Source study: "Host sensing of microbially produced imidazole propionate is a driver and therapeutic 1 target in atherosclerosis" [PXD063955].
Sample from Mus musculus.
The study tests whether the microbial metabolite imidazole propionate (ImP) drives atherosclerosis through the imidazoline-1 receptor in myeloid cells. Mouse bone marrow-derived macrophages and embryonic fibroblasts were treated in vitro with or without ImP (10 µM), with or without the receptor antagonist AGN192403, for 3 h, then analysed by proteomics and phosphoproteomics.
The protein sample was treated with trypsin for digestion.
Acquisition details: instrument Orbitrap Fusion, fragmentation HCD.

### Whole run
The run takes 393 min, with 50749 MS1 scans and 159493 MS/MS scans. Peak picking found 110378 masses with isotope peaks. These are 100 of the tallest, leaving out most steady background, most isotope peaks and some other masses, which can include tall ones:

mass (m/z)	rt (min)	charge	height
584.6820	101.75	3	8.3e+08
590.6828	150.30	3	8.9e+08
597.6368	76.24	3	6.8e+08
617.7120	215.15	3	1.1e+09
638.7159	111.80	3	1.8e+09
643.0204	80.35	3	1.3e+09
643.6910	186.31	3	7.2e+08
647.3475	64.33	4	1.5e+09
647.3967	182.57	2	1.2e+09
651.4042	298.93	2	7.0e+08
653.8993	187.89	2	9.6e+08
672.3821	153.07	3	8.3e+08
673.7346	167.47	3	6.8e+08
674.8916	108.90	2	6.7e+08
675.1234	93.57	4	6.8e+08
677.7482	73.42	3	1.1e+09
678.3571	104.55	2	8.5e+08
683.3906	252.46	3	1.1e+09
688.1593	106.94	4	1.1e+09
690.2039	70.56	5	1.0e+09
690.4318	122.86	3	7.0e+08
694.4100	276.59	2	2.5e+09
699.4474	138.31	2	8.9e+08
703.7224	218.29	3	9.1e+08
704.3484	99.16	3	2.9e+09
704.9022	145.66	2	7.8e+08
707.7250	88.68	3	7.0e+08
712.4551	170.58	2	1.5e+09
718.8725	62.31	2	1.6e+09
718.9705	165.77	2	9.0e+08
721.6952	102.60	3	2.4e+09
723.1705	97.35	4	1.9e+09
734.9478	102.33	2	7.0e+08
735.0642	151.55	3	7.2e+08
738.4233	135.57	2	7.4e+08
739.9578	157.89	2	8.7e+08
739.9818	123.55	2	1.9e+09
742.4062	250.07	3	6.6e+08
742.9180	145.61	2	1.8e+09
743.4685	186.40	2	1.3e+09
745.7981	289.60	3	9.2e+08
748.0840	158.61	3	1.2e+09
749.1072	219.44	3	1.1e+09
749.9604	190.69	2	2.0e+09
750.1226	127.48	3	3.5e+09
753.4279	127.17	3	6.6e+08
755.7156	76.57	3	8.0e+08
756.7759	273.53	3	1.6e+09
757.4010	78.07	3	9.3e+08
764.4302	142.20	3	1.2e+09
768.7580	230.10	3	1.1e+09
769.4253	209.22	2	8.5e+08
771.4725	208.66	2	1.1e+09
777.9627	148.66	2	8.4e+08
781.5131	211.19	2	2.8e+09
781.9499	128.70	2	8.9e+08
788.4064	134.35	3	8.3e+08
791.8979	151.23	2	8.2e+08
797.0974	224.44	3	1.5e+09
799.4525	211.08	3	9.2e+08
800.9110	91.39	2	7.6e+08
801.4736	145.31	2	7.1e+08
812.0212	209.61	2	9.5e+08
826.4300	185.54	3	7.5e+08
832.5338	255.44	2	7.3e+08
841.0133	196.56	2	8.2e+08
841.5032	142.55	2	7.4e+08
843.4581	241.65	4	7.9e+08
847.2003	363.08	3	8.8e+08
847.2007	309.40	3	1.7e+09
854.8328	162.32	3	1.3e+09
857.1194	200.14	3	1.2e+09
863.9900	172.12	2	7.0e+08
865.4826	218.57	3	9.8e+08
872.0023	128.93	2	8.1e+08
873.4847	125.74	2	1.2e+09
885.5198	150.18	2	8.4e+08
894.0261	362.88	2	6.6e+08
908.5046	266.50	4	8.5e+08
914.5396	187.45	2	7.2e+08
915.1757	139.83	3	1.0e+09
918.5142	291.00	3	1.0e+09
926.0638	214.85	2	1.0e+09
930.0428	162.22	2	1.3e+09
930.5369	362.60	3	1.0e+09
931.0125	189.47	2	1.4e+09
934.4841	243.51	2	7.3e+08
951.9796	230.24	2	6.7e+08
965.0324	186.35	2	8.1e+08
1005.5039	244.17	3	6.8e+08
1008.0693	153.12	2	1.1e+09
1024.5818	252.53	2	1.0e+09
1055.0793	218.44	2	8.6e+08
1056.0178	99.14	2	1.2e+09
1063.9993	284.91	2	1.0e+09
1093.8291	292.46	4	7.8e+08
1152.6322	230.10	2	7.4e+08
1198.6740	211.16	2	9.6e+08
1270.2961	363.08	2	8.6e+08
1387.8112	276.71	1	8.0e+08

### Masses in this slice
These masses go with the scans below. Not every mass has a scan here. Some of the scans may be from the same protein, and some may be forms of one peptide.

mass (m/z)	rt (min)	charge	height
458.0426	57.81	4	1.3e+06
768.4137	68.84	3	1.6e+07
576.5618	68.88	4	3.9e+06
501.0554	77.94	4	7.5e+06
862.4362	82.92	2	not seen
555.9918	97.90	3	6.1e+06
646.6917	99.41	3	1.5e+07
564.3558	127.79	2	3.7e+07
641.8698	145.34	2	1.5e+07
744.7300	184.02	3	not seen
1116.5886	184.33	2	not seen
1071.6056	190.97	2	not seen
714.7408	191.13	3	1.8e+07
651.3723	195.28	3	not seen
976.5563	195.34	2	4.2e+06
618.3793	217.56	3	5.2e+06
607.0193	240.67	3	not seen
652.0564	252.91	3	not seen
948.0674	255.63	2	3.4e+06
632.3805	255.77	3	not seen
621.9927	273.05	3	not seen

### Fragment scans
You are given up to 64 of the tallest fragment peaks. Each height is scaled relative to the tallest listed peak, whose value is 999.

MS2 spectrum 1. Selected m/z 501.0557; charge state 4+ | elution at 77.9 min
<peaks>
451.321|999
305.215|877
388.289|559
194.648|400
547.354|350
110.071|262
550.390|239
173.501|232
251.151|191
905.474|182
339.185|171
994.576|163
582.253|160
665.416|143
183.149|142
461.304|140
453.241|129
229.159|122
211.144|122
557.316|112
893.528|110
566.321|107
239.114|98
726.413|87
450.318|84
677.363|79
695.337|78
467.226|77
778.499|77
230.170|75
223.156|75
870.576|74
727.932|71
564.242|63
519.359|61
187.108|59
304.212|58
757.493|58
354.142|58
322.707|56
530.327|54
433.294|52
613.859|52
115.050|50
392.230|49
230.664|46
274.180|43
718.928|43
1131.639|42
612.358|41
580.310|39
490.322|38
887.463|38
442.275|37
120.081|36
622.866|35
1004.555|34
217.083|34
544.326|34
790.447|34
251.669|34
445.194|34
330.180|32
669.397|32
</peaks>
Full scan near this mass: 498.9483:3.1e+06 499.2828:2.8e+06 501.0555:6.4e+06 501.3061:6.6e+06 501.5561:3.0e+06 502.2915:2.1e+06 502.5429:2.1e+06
Assignments:
H immonium	110.071
internal-PI-CO	183.149
internal-PI	211.144
internal-TD	217.083
internal-LH-CO	223.156
internal-HT	239.114
internal-LH	251.151
b2^2	274.180
whole tag	305.215
b3^2	322.707
internal-HTD	354.142
internal-TDLD	445.194
y1	451.321
internal-LHTD	467.226
a2	519.359
b2-NH3	530.327
b2	547.354
y2	550.390
y7-H2O^2	557.316
y7^2	566.321
b8^2	612.358
y8-H2O^2	613.859
y8^2	622.866
y3	665.416
internal-PILHTD	677.363
y10-H2O^2	718.928
b10^2	726.413
y10^2	727.932
b4	757.493
y4	778.499
b5	870.576
y5	893.528
y6	994.576
y7	1131.639
Peptide candidates: {"NK(tmtpro)PILHTDLDVK(tmtpro)": 0.99}
Source protein: CCR4-NOT transcription complex subunit 1 (Cnot1, Q6ZQ08)

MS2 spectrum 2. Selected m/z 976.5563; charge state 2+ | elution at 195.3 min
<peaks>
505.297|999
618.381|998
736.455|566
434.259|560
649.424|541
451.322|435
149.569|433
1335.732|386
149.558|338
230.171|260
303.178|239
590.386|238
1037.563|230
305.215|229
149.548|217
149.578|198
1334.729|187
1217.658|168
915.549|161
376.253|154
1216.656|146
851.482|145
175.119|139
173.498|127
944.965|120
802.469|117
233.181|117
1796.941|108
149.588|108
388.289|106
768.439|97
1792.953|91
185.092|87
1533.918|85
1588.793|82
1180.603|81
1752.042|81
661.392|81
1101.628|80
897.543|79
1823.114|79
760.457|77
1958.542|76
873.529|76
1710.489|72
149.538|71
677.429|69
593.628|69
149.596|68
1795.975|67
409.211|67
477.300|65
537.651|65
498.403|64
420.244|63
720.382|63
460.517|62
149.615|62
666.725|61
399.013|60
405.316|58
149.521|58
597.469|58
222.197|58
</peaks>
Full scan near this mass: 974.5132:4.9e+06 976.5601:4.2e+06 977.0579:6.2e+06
Assignments:
internal-PS	185.092
whole tag	305.215
b1	434.259
y1	451.322
a2	477.300
b2	505.297
a3	590.386
b3	618.381
y3	649.424
y4	736.455
b5	802.469
y5	851.482
b6-H2O	897.543
b6	915.549
y6	1037.563
b7	1101.628
b8	1216.656
b8 M+1	1217.658
y9	1334.729
Peptide candidates: {"(tmtpro)-EALPSIWDSPTK(tmtpro)": 0.99}
Source protein: Dolichyl-phosphate beta-glucosyltransferase (Alg5, Q9DB25)

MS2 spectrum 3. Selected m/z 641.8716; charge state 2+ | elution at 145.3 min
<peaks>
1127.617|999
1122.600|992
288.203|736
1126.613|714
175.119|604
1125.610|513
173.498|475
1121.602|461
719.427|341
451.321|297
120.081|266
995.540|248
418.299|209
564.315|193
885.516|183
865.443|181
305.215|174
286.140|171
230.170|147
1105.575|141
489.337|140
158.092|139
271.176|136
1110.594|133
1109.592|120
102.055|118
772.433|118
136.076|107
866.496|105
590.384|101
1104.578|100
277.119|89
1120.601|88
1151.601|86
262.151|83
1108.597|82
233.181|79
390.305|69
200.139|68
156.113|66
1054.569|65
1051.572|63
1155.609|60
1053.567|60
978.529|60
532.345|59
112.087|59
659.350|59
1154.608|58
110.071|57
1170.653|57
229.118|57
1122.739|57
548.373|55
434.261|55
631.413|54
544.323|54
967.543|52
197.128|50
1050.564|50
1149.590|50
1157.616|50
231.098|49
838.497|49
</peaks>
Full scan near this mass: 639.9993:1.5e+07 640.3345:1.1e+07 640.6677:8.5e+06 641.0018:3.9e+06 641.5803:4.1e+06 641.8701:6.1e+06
Assignments:
E immonium	102.055
R-NH3 immonium	112.087
F immonium	120.081
y1-NH3	158.092
y1	175.119
y2-NH3	271.176
y2	288.203
whole tag	305.215
a1	390.305
b1	418.299
b2	489.337
y4	564.315
b3	590.384
b4	719.427
a5	838.497
y7	865.443
b5	866.496
a6	967.543
b6	995.540
Peptide candidates: {"(tmtpro)-LATEFELR": 0.99}
Source protein: CCR4-NOT transcription complex subunit 1 (Cnot1, Q6ZQ08)

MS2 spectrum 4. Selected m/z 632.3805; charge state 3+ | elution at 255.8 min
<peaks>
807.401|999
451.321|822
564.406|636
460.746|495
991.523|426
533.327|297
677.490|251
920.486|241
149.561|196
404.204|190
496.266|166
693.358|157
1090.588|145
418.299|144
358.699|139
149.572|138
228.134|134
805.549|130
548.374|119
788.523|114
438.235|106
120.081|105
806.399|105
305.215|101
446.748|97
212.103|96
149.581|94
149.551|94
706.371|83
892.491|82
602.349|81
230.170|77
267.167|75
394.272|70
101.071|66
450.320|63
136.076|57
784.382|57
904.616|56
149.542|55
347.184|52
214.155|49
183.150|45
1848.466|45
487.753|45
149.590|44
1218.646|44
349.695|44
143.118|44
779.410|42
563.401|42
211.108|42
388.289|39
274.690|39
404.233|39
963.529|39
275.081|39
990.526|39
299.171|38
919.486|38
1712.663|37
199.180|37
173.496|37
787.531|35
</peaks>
Assignments:
Q immonium	101.071
internal-NL	228.134
internal-C(cam)N	275.081
internal-NLA	299.171
whole tag	305.215
b1	418.299
y1	451.321
b2	533.327
y2	564.406
y3	677.490
b3	693.358
a4	779.410
y4-NH3	788.523
y4	805.549
b4	807.401
a5	892.491
y5	904.616
b5	920.486
a6	963.529
b6	991.523
b7	1090.588
b8	1218.646
Peptide candidates: {"(tmtpro)-LDC(cam)NLAVQLLK(tmtpro)": 0.99}
Source protein: Tight junction-associated protein 1 (Tjap1, Q9DCD5)

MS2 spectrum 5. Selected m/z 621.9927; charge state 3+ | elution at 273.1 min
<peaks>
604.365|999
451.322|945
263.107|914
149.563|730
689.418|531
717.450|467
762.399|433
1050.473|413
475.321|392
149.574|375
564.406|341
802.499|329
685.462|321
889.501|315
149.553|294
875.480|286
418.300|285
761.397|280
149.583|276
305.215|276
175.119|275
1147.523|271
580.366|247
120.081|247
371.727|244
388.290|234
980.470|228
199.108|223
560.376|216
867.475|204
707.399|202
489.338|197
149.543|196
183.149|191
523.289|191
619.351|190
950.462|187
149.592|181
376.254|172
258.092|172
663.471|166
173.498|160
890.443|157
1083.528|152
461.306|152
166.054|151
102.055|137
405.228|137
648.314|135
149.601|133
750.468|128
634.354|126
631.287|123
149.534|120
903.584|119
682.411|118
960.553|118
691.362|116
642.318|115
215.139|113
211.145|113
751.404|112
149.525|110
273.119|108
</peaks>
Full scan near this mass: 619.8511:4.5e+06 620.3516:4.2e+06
Assignments:
E immonium	102.055
y1	175.119
whole tag	305.215
y3	405.228
b1	418.300
b2	489.338
b3	604.365
y5-NH3	631.287
y5	648.314
b4	717.450
y6	761.397
y7	890.443
y8	1050.473
y9	1147.523
Peptide candidates: {"(tmtpro)-LADLPC(cam)ELQDMVR": 0.99}
Source protein: Tight junction-associated protein 1 (Tjap1, Q9DCD5)

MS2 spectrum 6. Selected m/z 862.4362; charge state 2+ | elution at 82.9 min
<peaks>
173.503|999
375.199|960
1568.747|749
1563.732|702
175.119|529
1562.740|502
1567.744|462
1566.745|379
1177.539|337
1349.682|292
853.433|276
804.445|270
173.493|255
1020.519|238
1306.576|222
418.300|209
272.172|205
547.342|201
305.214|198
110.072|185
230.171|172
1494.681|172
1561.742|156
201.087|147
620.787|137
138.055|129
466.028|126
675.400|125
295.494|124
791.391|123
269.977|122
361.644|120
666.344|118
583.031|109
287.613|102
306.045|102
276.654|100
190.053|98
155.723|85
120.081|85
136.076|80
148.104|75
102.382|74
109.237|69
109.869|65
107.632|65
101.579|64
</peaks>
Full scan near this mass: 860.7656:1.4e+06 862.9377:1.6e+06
Assignments:
y1	175.119
whole tag	305.214
y3	375.199
b1	418.300
b2	547.342
b3	675.400
y7	791.391
b4	804.445
precursor-H2O^2	853.433
b6	1020.519
y10	1177.539
y11	1306.576
b9	1349.682
Peptide candidates: {"(tmtpro)-LEQEESLTDAER": 0.99}
Source protein: Tight junction-associated protein 1 (Tjap1, Q9DCD5)

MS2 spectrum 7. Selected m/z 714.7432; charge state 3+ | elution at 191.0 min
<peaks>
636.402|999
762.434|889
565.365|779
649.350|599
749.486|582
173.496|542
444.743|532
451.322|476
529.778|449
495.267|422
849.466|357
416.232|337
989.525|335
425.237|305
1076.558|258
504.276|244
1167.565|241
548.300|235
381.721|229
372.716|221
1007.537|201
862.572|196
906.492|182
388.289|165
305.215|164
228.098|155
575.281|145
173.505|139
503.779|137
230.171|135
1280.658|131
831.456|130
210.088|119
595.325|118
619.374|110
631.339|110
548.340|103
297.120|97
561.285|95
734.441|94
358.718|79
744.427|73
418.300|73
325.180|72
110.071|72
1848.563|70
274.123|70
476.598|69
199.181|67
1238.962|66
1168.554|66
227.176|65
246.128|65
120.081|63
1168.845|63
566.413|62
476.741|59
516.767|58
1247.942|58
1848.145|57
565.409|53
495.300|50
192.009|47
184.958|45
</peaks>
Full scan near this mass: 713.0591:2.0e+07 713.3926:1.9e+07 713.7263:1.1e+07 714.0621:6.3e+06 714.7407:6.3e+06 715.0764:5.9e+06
Assignments:
internal-LL-CO	199.181
internal-LL	227.176
internal-C(cam)L-CO	246.128
internal-C(cam)L	274.123
whole tag	305.215
y1	451.322
b3	548.300
y2-NH3	548.340
y2	565.365
y3-NH3	619.374
b4-H2O	631.339
y3	636.402
b4	649.350
a5	734.441
b5-H2O	744.427
y4	749.486
b5	762.434
b6-H2O	831.456
b6	849.466
y5	862.572
b7	906.492
b8-H2O	989.525
b8	1007.537
b9	1167.565
b10	1280.658
Peptide candidates: {"(tmtpro)-AGDTLSGTC(cam)LLIANK(tmtpro)": 0.99}
Source protein: Histone-arginine methyltransferase CARM1 (Carm1, Q9WVG6)

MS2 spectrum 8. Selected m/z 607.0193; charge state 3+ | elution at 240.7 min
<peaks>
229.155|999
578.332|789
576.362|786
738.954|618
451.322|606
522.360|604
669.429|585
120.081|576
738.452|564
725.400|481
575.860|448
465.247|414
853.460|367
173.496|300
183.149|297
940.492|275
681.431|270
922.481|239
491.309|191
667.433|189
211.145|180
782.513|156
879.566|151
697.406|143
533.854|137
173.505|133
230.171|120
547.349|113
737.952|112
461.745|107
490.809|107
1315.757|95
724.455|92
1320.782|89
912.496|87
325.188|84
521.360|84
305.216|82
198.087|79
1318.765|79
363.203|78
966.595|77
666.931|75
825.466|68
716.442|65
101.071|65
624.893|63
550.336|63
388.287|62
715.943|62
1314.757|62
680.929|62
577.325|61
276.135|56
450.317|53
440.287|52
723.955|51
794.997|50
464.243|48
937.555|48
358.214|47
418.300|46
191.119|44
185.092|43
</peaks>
Assignments:
Q immonium	101.071
F immonium	120.081
internal-PL-CO	183.149
internal-SP	185.092
internal-PL	211.145
internal-FQ	276.135
whole tag	305.216
internal-PLF	358.214
y5^2	440.287
y1	451.322
b1	465.247
y2	522.360
a2	550.336
b2	578.332
y3	669.429
a3	697.406
b3	725.400
y4	782.513
a4	825.466
b4	853.460
y5	879.566
a5	912.496
b5-H2O	922.481
b5	940.492
y6	966.595
Peptide candidates: {"(tmtpro)-C(cam)LFQSPLFAK(tmtpro)": 0.99}
Source protein: Histone-arginine methyltransferase CARM1 (Carm1, Q9WVG6)

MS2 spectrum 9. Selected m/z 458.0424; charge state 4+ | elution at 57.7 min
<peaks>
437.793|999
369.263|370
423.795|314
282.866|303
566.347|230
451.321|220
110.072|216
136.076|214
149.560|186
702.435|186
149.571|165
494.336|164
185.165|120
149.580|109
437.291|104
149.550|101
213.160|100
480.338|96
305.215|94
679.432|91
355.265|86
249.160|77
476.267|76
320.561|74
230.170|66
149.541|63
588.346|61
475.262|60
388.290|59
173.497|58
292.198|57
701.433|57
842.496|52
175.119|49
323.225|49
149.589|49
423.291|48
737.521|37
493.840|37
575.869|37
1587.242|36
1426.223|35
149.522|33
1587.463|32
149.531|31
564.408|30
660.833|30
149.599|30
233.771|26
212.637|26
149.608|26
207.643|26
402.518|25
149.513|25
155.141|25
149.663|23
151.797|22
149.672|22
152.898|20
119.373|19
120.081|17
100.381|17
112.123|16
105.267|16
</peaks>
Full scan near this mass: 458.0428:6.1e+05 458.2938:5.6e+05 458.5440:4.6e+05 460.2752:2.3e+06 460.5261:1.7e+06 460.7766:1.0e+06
Assignments:
H immonium	110.072
Y immonium	136.076
b2^3	292.198
whole tag	305.215
b1^2	369.263
b2^2	437.793
y1	451.321
b3^2	494.336
y2	566.347
b4^2	575.869
y3	679.432
b1	737.521
y4	842.496
Peptide candidates: {"(tmtpro)-K(tmtpro)HIYIDK(tmtpro)": 0.99}
Source protein: Succinate--CoA ligase [ADP/GDP-forming] subunit alpha, mitochondrial (Suclg1, Q9WUM5)

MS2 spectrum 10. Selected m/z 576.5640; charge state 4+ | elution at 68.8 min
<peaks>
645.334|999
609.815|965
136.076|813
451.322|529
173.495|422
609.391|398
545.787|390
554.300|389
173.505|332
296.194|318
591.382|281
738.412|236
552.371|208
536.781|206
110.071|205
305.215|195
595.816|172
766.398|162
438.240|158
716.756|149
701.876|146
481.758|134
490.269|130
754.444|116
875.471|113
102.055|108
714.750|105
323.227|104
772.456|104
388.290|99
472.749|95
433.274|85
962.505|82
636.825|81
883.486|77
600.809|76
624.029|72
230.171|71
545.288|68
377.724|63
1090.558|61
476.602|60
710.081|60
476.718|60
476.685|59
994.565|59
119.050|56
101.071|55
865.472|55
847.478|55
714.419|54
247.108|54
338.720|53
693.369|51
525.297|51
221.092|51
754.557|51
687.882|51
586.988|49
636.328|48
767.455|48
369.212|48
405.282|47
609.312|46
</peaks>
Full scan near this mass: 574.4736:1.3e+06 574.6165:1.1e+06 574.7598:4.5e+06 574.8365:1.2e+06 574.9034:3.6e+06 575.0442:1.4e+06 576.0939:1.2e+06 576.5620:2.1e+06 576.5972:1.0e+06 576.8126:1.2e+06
Assignments:
Q immonium	101.071
E immonium	102.055
H immonium	110.071
Y immonium	136.076
internal-YG	221.092
y3-H2O^2	296.194
whole tag	305.215
y4-H2O^2	377.724
a1	405.282
b1	433.274
b5^2	438.240
y1	451.322
b6-H2O^2	472.749
b6^2	481.758
b7-H2O^2	536.781
b7^2	545.787
y2	552.371
y3-H2O	591.382
b8-H2O^2	600.809
y3	609.391
b8^2	609.815
b9-H2O^2	636.328
b9-NH3^2	636.825
b9^2	645.334
b10-NH3^2	693.369
b10^2	701.876
b4	738.412
y4-H2O	754.444
b11^2	766.398
y4	772.456
a5	847.478
b5	875.471
y5-H2O	883.486
b6	962.505
b7	1090.558
Peptide candidates: {"(tmtpro)-QGTFHSQQALEYGTK(tmtpro)": 0.99}
Source protein: Succinate--CoA ligase [ADP/GDP-forming] subunit alpha, mitochondrial (Suclg1, Q9WUM5)

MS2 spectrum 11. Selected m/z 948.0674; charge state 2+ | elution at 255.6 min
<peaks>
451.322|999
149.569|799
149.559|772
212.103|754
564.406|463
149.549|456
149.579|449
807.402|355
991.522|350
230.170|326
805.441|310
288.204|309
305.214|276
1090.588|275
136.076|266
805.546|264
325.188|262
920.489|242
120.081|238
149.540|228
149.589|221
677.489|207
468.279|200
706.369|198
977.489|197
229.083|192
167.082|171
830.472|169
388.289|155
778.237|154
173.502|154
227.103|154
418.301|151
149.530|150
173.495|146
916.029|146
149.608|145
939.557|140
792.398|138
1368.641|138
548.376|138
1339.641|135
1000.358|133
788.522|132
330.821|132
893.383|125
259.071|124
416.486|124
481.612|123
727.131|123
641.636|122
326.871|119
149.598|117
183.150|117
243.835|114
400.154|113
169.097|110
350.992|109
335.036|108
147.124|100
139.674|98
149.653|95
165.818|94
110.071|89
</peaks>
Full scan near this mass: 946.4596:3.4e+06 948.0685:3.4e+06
Same neutral mass as scan 4, at another charge and at about the same time. The peaks in common include scan 4's b4, b5, b6, b7, y1, y2, y3 and y4.
Assignments:
whole tag	305.214
b1	418.301
y1	451.322
y2	564.406
y3	677.489
y4-NH3	788.522
y4	805.546
b4	807.402
b5	920.489
precursor-NH3^2	939.557
b6	991.522
b7	1090.588
Peptide candidates: {"(tmtpro)-LDC(cam)NLAVQLLK(tmtpro)": 0.99}
Source protein: Tight junction-associated protein 1 (Tjap1, Q9DCD5)

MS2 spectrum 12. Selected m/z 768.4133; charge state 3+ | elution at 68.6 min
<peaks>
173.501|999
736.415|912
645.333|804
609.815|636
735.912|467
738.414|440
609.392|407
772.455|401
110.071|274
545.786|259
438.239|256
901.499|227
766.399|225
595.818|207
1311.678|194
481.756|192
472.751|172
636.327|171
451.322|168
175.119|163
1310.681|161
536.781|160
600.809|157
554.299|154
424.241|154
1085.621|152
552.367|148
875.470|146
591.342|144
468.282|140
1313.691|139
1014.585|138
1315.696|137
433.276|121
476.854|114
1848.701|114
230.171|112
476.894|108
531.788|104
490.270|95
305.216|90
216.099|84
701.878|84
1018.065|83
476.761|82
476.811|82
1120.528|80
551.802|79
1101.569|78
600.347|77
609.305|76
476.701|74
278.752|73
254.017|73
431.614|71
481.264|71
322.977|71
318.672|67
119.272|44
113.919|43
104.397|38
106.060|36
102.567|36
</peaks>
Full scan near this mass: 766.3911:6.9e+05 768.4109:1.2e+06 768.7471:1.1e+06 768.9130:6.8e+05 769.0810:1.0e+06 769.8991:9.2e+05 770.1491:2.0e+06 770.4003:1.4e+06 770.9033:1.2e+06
The same neutral mass as scan 10, at another charge and at about the same time. The peaks in common include that scan's b8^2, b9^2, b10^2, b11^2, y1, y2, y3 and y4.
Assignments:
H immonium	110.071
internal-SQ	216.099
whole tag	305.216
b1	433.276
b5^2	438.239
y1	451.322
b6-H2O^2	472.751
b6^2	481.756
b7-H2O^2	536.781
b7^2	545.786
y2	552.367
b3	591.342
b8-H2O^2	600.809
y3	609.392
b8^2	609.815
b9-H2O^2	636.327
b9^2	645.333
b10^2	701.878
b4	738.414
b11^2	766.399
y4	772.455
b5	875.470
y5	901.499
y6	1014.585
y7	1085.621
Peptide candidates: {"(tmtpro)-QGTFHSQQALEYGTK(tmtpro)": 0.99}
Source protein: Succinate--CoA ligase [ADP/GDP-forming] subunit alpha, mitochondrial (Suclg1, Q9WUM5)

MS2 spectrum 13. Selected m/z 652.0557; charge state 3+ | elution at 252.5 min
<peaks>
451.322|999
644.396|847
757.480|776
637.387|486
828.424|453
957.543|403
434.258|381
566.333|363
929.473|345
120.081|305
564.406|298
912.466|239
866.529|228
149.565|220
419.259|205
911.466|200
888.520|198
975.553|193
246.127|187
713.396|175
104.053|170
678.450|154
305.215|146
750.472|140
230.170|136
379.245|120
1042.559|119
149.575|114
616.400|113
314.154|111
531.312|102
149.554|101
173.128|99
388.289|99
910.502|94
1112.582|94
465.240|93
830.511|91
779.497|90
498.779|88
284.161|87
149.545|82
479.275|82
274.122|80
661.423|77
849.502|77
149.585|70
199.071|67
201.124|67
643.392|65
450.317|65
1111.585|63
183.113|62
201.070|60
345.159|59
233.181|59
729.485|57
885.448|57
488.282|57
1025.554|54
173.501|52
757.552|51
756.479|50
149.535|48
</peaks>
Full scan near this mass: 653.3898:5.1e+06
Assignments:
M immonium	104.053
internal-SI-CO	173.128
internal-SI-H2O	183.113
internal-SI	201.124
whole tag	305.215
b1	434.258
y1	451.322
b2	531.312
y2	564.406
a3	616.400
b3	644.396
y3-NH3	661.423
y3	678.450
a4	729.485
b4	757.480
y4	779.497
y5-NH3	849.502
y5	866.529
b5	888.520
b6-H2O	957.543
b6	975.553
Peptide candidates: {"(tmtpro)-EPLLMSISTNLK(tmtpro)": 0.99}
Source protein: CCR4-NOT transcription complex subunit 1 (Cnot1, Q6ZQ08)

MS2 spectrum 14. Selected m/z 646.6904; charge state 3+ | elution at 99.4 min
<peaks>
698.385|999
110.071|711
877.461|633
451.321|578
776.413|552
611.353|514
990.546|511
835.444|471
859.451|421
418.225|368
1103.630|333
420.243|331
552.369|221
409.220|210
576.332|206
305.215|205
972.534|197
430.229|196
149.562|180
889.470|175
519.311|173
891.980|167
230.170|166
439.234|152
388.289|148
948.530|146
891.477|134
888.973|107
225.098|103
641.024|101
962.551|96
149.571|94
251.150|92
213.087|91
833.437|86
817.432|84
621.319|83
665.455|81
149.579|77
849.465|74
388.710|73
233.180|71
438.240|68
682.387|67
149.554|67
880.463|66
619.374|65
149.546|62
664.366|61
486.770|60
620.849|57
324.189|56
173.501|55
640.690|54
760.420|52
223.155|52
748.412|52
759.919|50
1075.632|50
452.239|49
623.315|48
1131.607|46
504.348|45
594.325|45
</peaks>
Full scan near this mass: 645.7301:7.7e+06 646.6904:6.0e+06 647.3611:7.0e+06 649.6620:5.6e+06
Assignments:
H immonium	110.071
internal-LH-CO	223.155
internal-HS	225.098
internal-LH	251.150
whole tag	305.215
y4-H2O^2	409.220
y4^2	418.225
b1	420.243
y1	451.321
b2	519.311
b3	576.332
y2-NH3	594.325
y2	611.353
b9^2	620.849
precursor-H2O^3	640.690
precursor-NH3^3	641.024
b10^2	664.366
y3	698.385
y11^2	759.919
y11^2 M+1	760.420
b5	776.413
y4-H2O	817.432
y4	835.444
a6	849.465
b6-H2O	859.451
b6	877.461
y5	948.530
a7	962.551
b7-H2O	972.534
b7	990.546
a8	1075.632
b8	1103.630
Peptide candidates: {"(tmtpro)-DVGAETLLHSC(cam)K(tmtpro)": 0.99}
Source protein: Cytosolic non-specific dipeptidase (Cndp2, Q9D1A2)

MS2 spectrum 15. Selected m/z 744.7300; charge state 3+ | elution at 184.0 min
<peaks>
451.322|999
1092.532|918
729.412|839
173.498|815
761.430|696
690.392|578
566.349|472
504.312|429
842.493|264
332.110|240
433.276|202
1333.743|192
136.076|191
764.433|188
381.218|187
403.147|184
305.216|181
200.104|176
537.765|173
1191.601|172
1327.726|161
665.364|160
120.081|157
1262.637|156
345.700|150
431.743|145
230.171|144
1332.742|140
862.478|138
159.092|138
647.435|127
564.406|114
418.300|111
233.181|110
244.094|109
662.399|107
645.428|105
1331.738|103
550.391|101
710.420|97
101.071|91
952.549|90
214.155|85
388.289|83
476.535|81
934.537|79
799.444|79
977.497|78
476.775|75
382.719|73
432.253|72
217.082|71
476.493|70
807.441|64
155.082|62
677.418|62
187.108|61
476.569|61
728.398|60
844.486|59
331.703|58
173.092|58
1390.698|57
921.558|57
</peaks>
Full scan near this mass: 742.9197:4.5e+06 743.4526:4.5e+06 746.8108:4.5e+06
Assignments:
Q immonium	101.071
Y immonium	136.076
internal-AT-H2O	155.082
W immonium	159.092
internal-AT	173.092
internal-AQ	200.104
internal-TD	217.082
whole tag	305.216
internal-TDD	332.110
internal-ATDD	403.147
b1	433.276
y1	451.322
y5-H2O^2	476.775
b2	504.312
y2	566.349
a3	662.399
b3	690.392
y3	729.412
b4	761.430
y4	842.493
b5	862.478
y5-H2O	952.549
b6	977.497
b7	1092.532
b8	1191.601
b9	1262.637
b10	1390.698
Peptide candidates: {"(tmtpro)-QAWATDDVAQIYDK(tmtpro)": 0.99}
Source protein: CCR4-NOT transcription complex subunit 1 (Cnot1, Q6ZQ08)

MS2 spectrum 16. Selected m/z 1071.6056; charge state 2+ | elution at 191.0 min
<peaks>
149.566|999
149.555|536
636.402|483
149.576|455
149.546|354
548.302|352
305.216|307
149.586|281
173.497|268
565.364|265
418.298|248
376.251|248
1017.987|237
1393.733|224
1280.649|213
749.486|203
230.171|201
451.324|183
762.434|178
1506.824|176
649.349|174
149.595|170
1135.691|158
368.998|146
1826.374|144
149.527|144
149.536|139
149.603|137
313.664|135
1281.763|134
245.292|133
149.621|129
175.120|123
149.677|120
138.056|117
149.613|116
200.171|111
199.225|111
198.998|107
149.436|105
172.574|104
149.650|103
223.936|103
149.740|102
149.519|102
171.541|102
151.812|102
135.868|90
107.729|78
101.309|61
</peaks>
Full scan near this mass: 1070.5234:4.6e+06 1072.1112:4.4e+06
Same neutral mass as scan 7, at another charge and at about the same time. Shared peaks include that scan's b3, b4, b5, b10, y1, y2, y3 and y4.
Assignments:
whole tag	305.216
b1	376.251
y1	451.324
b3	548.302
y2	565.364
y3	636.402
b4	649.349
y4	749.486
b5	762.434
y7	1135.691
b10	1280.649
b11	1393.733
b12	1506.824
Peptide candidates: {"(tmtpro)-AGDTLSGTC(cam)LLIANK(tmtpro)": 0.99}
Source protein: Histone-arginine methyltransferase CARM1 (Carm1, Q9WVG6)

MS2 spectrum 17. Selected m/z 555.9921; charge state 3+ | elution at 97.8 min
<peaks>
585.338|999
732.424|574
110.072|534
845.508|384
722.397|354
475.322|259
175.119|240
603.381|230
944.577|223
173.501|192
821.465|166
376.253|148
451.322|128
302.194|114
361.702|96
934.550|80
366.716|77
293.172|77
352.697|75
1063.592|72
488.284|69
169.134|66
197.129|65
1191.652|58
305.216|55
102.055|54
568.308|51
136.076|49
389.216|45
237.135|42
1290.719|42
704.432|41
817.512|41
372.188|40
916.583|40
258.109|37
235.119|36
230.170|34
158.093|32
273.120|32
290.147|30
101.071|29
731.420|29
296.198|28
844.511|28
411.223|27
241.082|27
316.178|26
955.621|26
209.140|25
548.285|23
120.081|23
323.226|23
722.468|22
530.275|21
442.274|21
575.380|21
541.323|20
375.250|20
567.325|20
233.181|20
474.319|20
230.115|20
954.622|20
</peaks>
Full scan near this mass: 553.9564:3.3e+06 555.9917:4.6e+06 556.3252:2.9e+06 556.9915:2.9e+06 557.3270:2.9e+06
Assignments:
Q immonium	101.071
E immonium	102.055
H immonium	110.072
y1-NH3	158.093
internal-PV-CO	169.134
y1	175.119
internal-PV	197.129
internal-VH-CO	209.140
internal-QE-CO	230.115
internal-HP	235.119
internal-VH	237.135
internal-QE	258.109
y2-NH3	273.120
y2	290.147
y5^2	293.172
internal-PVV	296.198
whole tag	305.216
y6-H2O^2	352.697
y6^2	361.702
y3-NH3	372.188
b1	376.253
y3	389.216
internal-PVVD	411.223
b2	475.322
y4	488.284
b7^2	541.323
y5-H2O	567.325
y5-NH3	568.308
a3	575.380
y5	585.338
b3	603.381
a4	704.432
y6	722.397
b4	732.424
a5	817.512
y7	821.465
b5	845.508
a6	916.583
y8	934.550
b6	944.577
y9	1063.592
y10	1191.652
y11	1290.719
Peptide candidates: {"(tmtpro)-AVQELVHPVVDR": 0.99}
Source protein: CCR4-NOT transcription complex subunit 1 (Cnot1, Q6ZQ08)

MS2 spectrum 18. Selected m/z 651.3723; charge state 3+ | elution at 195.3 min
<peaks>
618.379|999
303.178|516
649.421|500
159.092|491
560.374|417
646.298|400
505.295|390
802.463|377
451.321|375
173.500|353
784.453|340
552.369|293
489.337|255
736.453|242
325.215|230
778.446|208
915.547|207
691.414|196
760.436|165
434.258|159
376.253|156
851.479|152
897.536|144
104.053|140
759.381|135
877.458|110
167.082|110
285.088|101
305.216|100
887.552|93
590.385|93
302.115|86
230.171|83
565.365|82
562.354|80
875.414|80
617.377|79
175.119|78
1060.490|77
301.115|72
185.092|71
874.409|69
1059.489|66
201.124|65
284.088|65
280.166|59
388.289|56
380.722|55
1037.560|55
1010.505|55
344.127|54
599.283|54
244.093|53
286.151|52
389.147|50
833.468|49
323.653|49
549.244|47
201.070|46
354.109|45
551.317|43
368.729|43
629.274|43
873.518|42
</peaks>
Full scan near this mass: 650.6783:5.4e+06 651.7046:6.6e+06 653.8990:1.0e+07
Same neutral mass as scan 2, in a different charge state and at about the same time. Recurring here: scan 2's b3, b5, b6, y1, y3, y4, y5 and y6.
Assignments:
W immonium	159.092
internal-PS-H2O	167.082
internal-PS	185.092
internal-SI	201.124
internal-WD	302.115
whole tag	305.216
y3^2	325.215
y4^2	368.729
internal-WDS	389.147
b1	434.258
y1	451.321
b2	505.295
y2	552.369
a3	590.385
internal-PSIWD	599.283
b3	618.379
y3	649.421
y4	736.453
b5-H2O	784.453
b5	802.463
y5-H2O	833.468
y5	851.479
a6	887.552
b6-H2O	897.536
b6	915.547
y6	1037.560
Peptide candidates: {"(tmtpro)-EALPSIWDSPTK(tmtpro)": 0.99}
Source protein: Dolichyl-phosphate beta-glucosyltransferase (Alg5, Q9DB25)
Probably mixed in: (tmtpro)-AIAMSLGQDIPMDQR (3+, m/z 650.68): y1 175.119, y2 303.178, b2 489.337, y4 549.244, b3 560.374, y5 646.298, b4 691.414, y6 759.381, b5 778.446, y7 874.409, y9 1059.489

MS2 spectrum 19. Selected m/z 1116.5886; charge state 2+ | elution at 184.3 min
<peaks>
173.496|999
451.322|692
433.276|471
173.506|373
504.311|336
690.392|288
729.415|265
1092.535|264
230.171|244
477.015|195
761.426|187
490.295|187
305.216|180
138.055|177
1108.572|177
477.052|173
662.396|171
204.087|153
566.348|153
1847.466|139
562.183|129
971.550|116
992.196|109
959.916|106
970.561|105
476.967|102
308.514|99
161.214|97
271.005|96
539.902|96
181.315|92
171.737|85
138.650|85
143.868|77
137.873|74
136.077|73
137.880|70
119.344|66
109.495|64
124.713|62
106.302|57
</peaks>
The same neutral mass as scan 15, in a different charge state and at about the same time. Recurring here: scan 15's b1, b2, b3, b4, b7, y1, y2 and y3.
Assignments:
Y immonium	136.077
whole tag	305.216
b1	433.276
y1	451.322
b2	504.311
y2	566.348
a3	662.396
b3	690.392
y3	729.415
b4	761.426
y5	970.561
b7	1092.535
Peptide candidates: {"(tmtpro)-QAWATDDVAQIYDK(tmtpro)": 0.99}
Source protein: CCR4-NOT transcription complex subunit 1 (Cnot1, Q6ZQ08)

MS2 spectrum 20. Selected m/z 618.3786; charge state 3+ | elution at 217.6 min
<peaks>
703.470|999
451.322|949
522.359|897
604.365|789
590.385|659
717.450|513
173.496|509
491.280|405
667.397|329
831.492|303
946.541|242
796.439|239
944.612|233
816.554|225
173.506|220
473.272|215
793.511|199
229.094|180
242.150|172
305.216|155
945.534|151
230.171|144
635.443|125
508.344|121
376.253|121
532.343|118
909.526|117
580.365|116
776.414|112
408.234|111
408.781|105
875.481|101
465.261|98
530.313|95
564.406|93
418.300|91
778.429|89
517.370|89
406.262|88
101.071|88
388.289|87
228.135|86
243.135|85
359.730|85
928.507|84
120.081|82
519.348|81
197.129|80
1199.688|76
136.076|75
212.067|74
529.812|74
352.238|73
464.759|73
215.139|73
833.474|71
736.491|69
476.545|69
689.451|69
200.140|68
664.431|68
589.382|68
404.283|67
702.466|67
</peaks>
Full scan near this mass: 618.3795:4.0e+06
Assignments:
Q immonium	101.071
whole tag	305.216
b1	406.262
y1	451.322
b2	519.348
y2	580.365
b3	590.385
y3	667.397
b4	703.470
y4-H2O	778.429
y4	796.439
b5	816.554
y5	909.526
b6	944.612
Peptide candidates: {"(tmtpro)-TLAILQIESEK(tmtpro)": 0.99}
Source protein: NADH dehydrogenase [ubiquinone] 1 beta subcomplex subunit 5, mitochondrial (Ndufb5, Q9CQH3)
Probably mixed in: (tmtpro)-ADLINNLGTIAK(tmtpro) (3+, m/z 617.71): b2 491.280, y2 522.359, b3 604.365, y3 635.443, b4 717.450, y4 736.491, y5 793.511, b5 831.492, b6 945.534

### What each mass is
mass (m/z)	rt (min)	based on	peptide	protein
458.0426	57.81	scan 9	(tmtpro)-K(tmtpro)HIYIDK(tmtpro)	Suclg1
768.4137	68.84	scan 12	(tmtpro)-QGTFHSQQALEYGTK(tmtpro)	Suclg1
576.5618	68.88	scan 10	(tmtpro)-QGTFHSQQALEYGTK(tmtpro)	Suclg1
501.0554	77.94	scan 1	NK(tmtpro)PILHTDLDVK(tmtpro)	Cnot1
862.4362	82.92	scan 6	(tmtpro)-LEQEESLTDAER	Tjap1
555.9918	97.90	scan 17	(tmtpro)-AVQELVHPVVDR	Cnot1
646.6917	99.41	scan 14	(tmtpro)-DVGAETLLHSC(cam)K(tmtpro)	Cndp2
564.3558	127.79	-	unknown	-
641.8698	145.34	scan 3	(tmtpro)-LATEFELR	Cnot1
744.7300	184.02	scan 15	(tmtpro)-QAWATDDVAQIYDK(tmtpro)	Cnot1
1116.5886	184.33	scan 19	(tmtpro)-QAWATDDVAQIYDK(tmtpro)	Cnot1
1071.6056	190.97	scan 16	(tmtpro)-AGDTLSGTC(cam)LLIANK(tmtpro)	Carm1
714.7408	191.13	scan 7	(tmtpro)-AGDTLSGTC(cam)LLIANK(tmtpro)	Carm1
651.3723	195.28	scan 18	(tmtpro)-EALPSIWDSPTK(tmtpro)	Alg5
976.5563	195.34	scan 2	(tmtpro)-EALPSIWDSPTK(tmtpro)	Alg5
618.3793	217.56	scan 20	(tmtpro)-TLAILQIESEK(tmtpro)	Ndufb5
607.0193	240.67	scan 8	(tmtpro)-C(cam)LFQSPLFAK(tmtpro)	Carm1
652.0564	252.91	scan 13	(tmtpro)-EPLLMSISTNLK(tmtpro)	Cnot1
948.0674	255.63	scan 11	(tmtpro)-LDC(cam)NLAVQLLK(tmtpro)	Tjap1
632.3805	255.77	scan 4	(tmtpro)-LDC(cam)NLAVQLLK(tmtpro)	Tjap1
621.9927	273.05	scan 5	(tmtpro)-LADLPC(cam)ELQDMVR	Tjap1

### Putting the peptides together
- Scans 1, 3, 13, 15, 17 and 19: 5 peptides of CCR4-NOT transcription complex subunit 1 (Cnot1, Q6ZQ08). These scans cover residues 1206-1217, 1399-1410, 1458-1469, 1522-1529 and 1600-1613 of its 2375 residues.
- Scans 4, 5, 6 and 11: 3 peptides of Tight junction-associated protein 1 (Tjap1, Q9DCD5). These scans cover residues 30-41, 170-180 and 191-203 of its 549 residues.
- Scans 7, 8 and 16: 2 peptides of Histone-arginine methyltransferase CARM1 (Carm1, Q9WVG6). These scans cover residues 421-445 of its 608 residues.
- Scans 9, 10 and 12: 2 peptides of Succinate--CoA ligase [ADP/GDP-forming] subunit alpha, mitochondrial (Suclg1, Q9WUM5). These scans cover residues 48-54 and 67-81 of its 346 residues.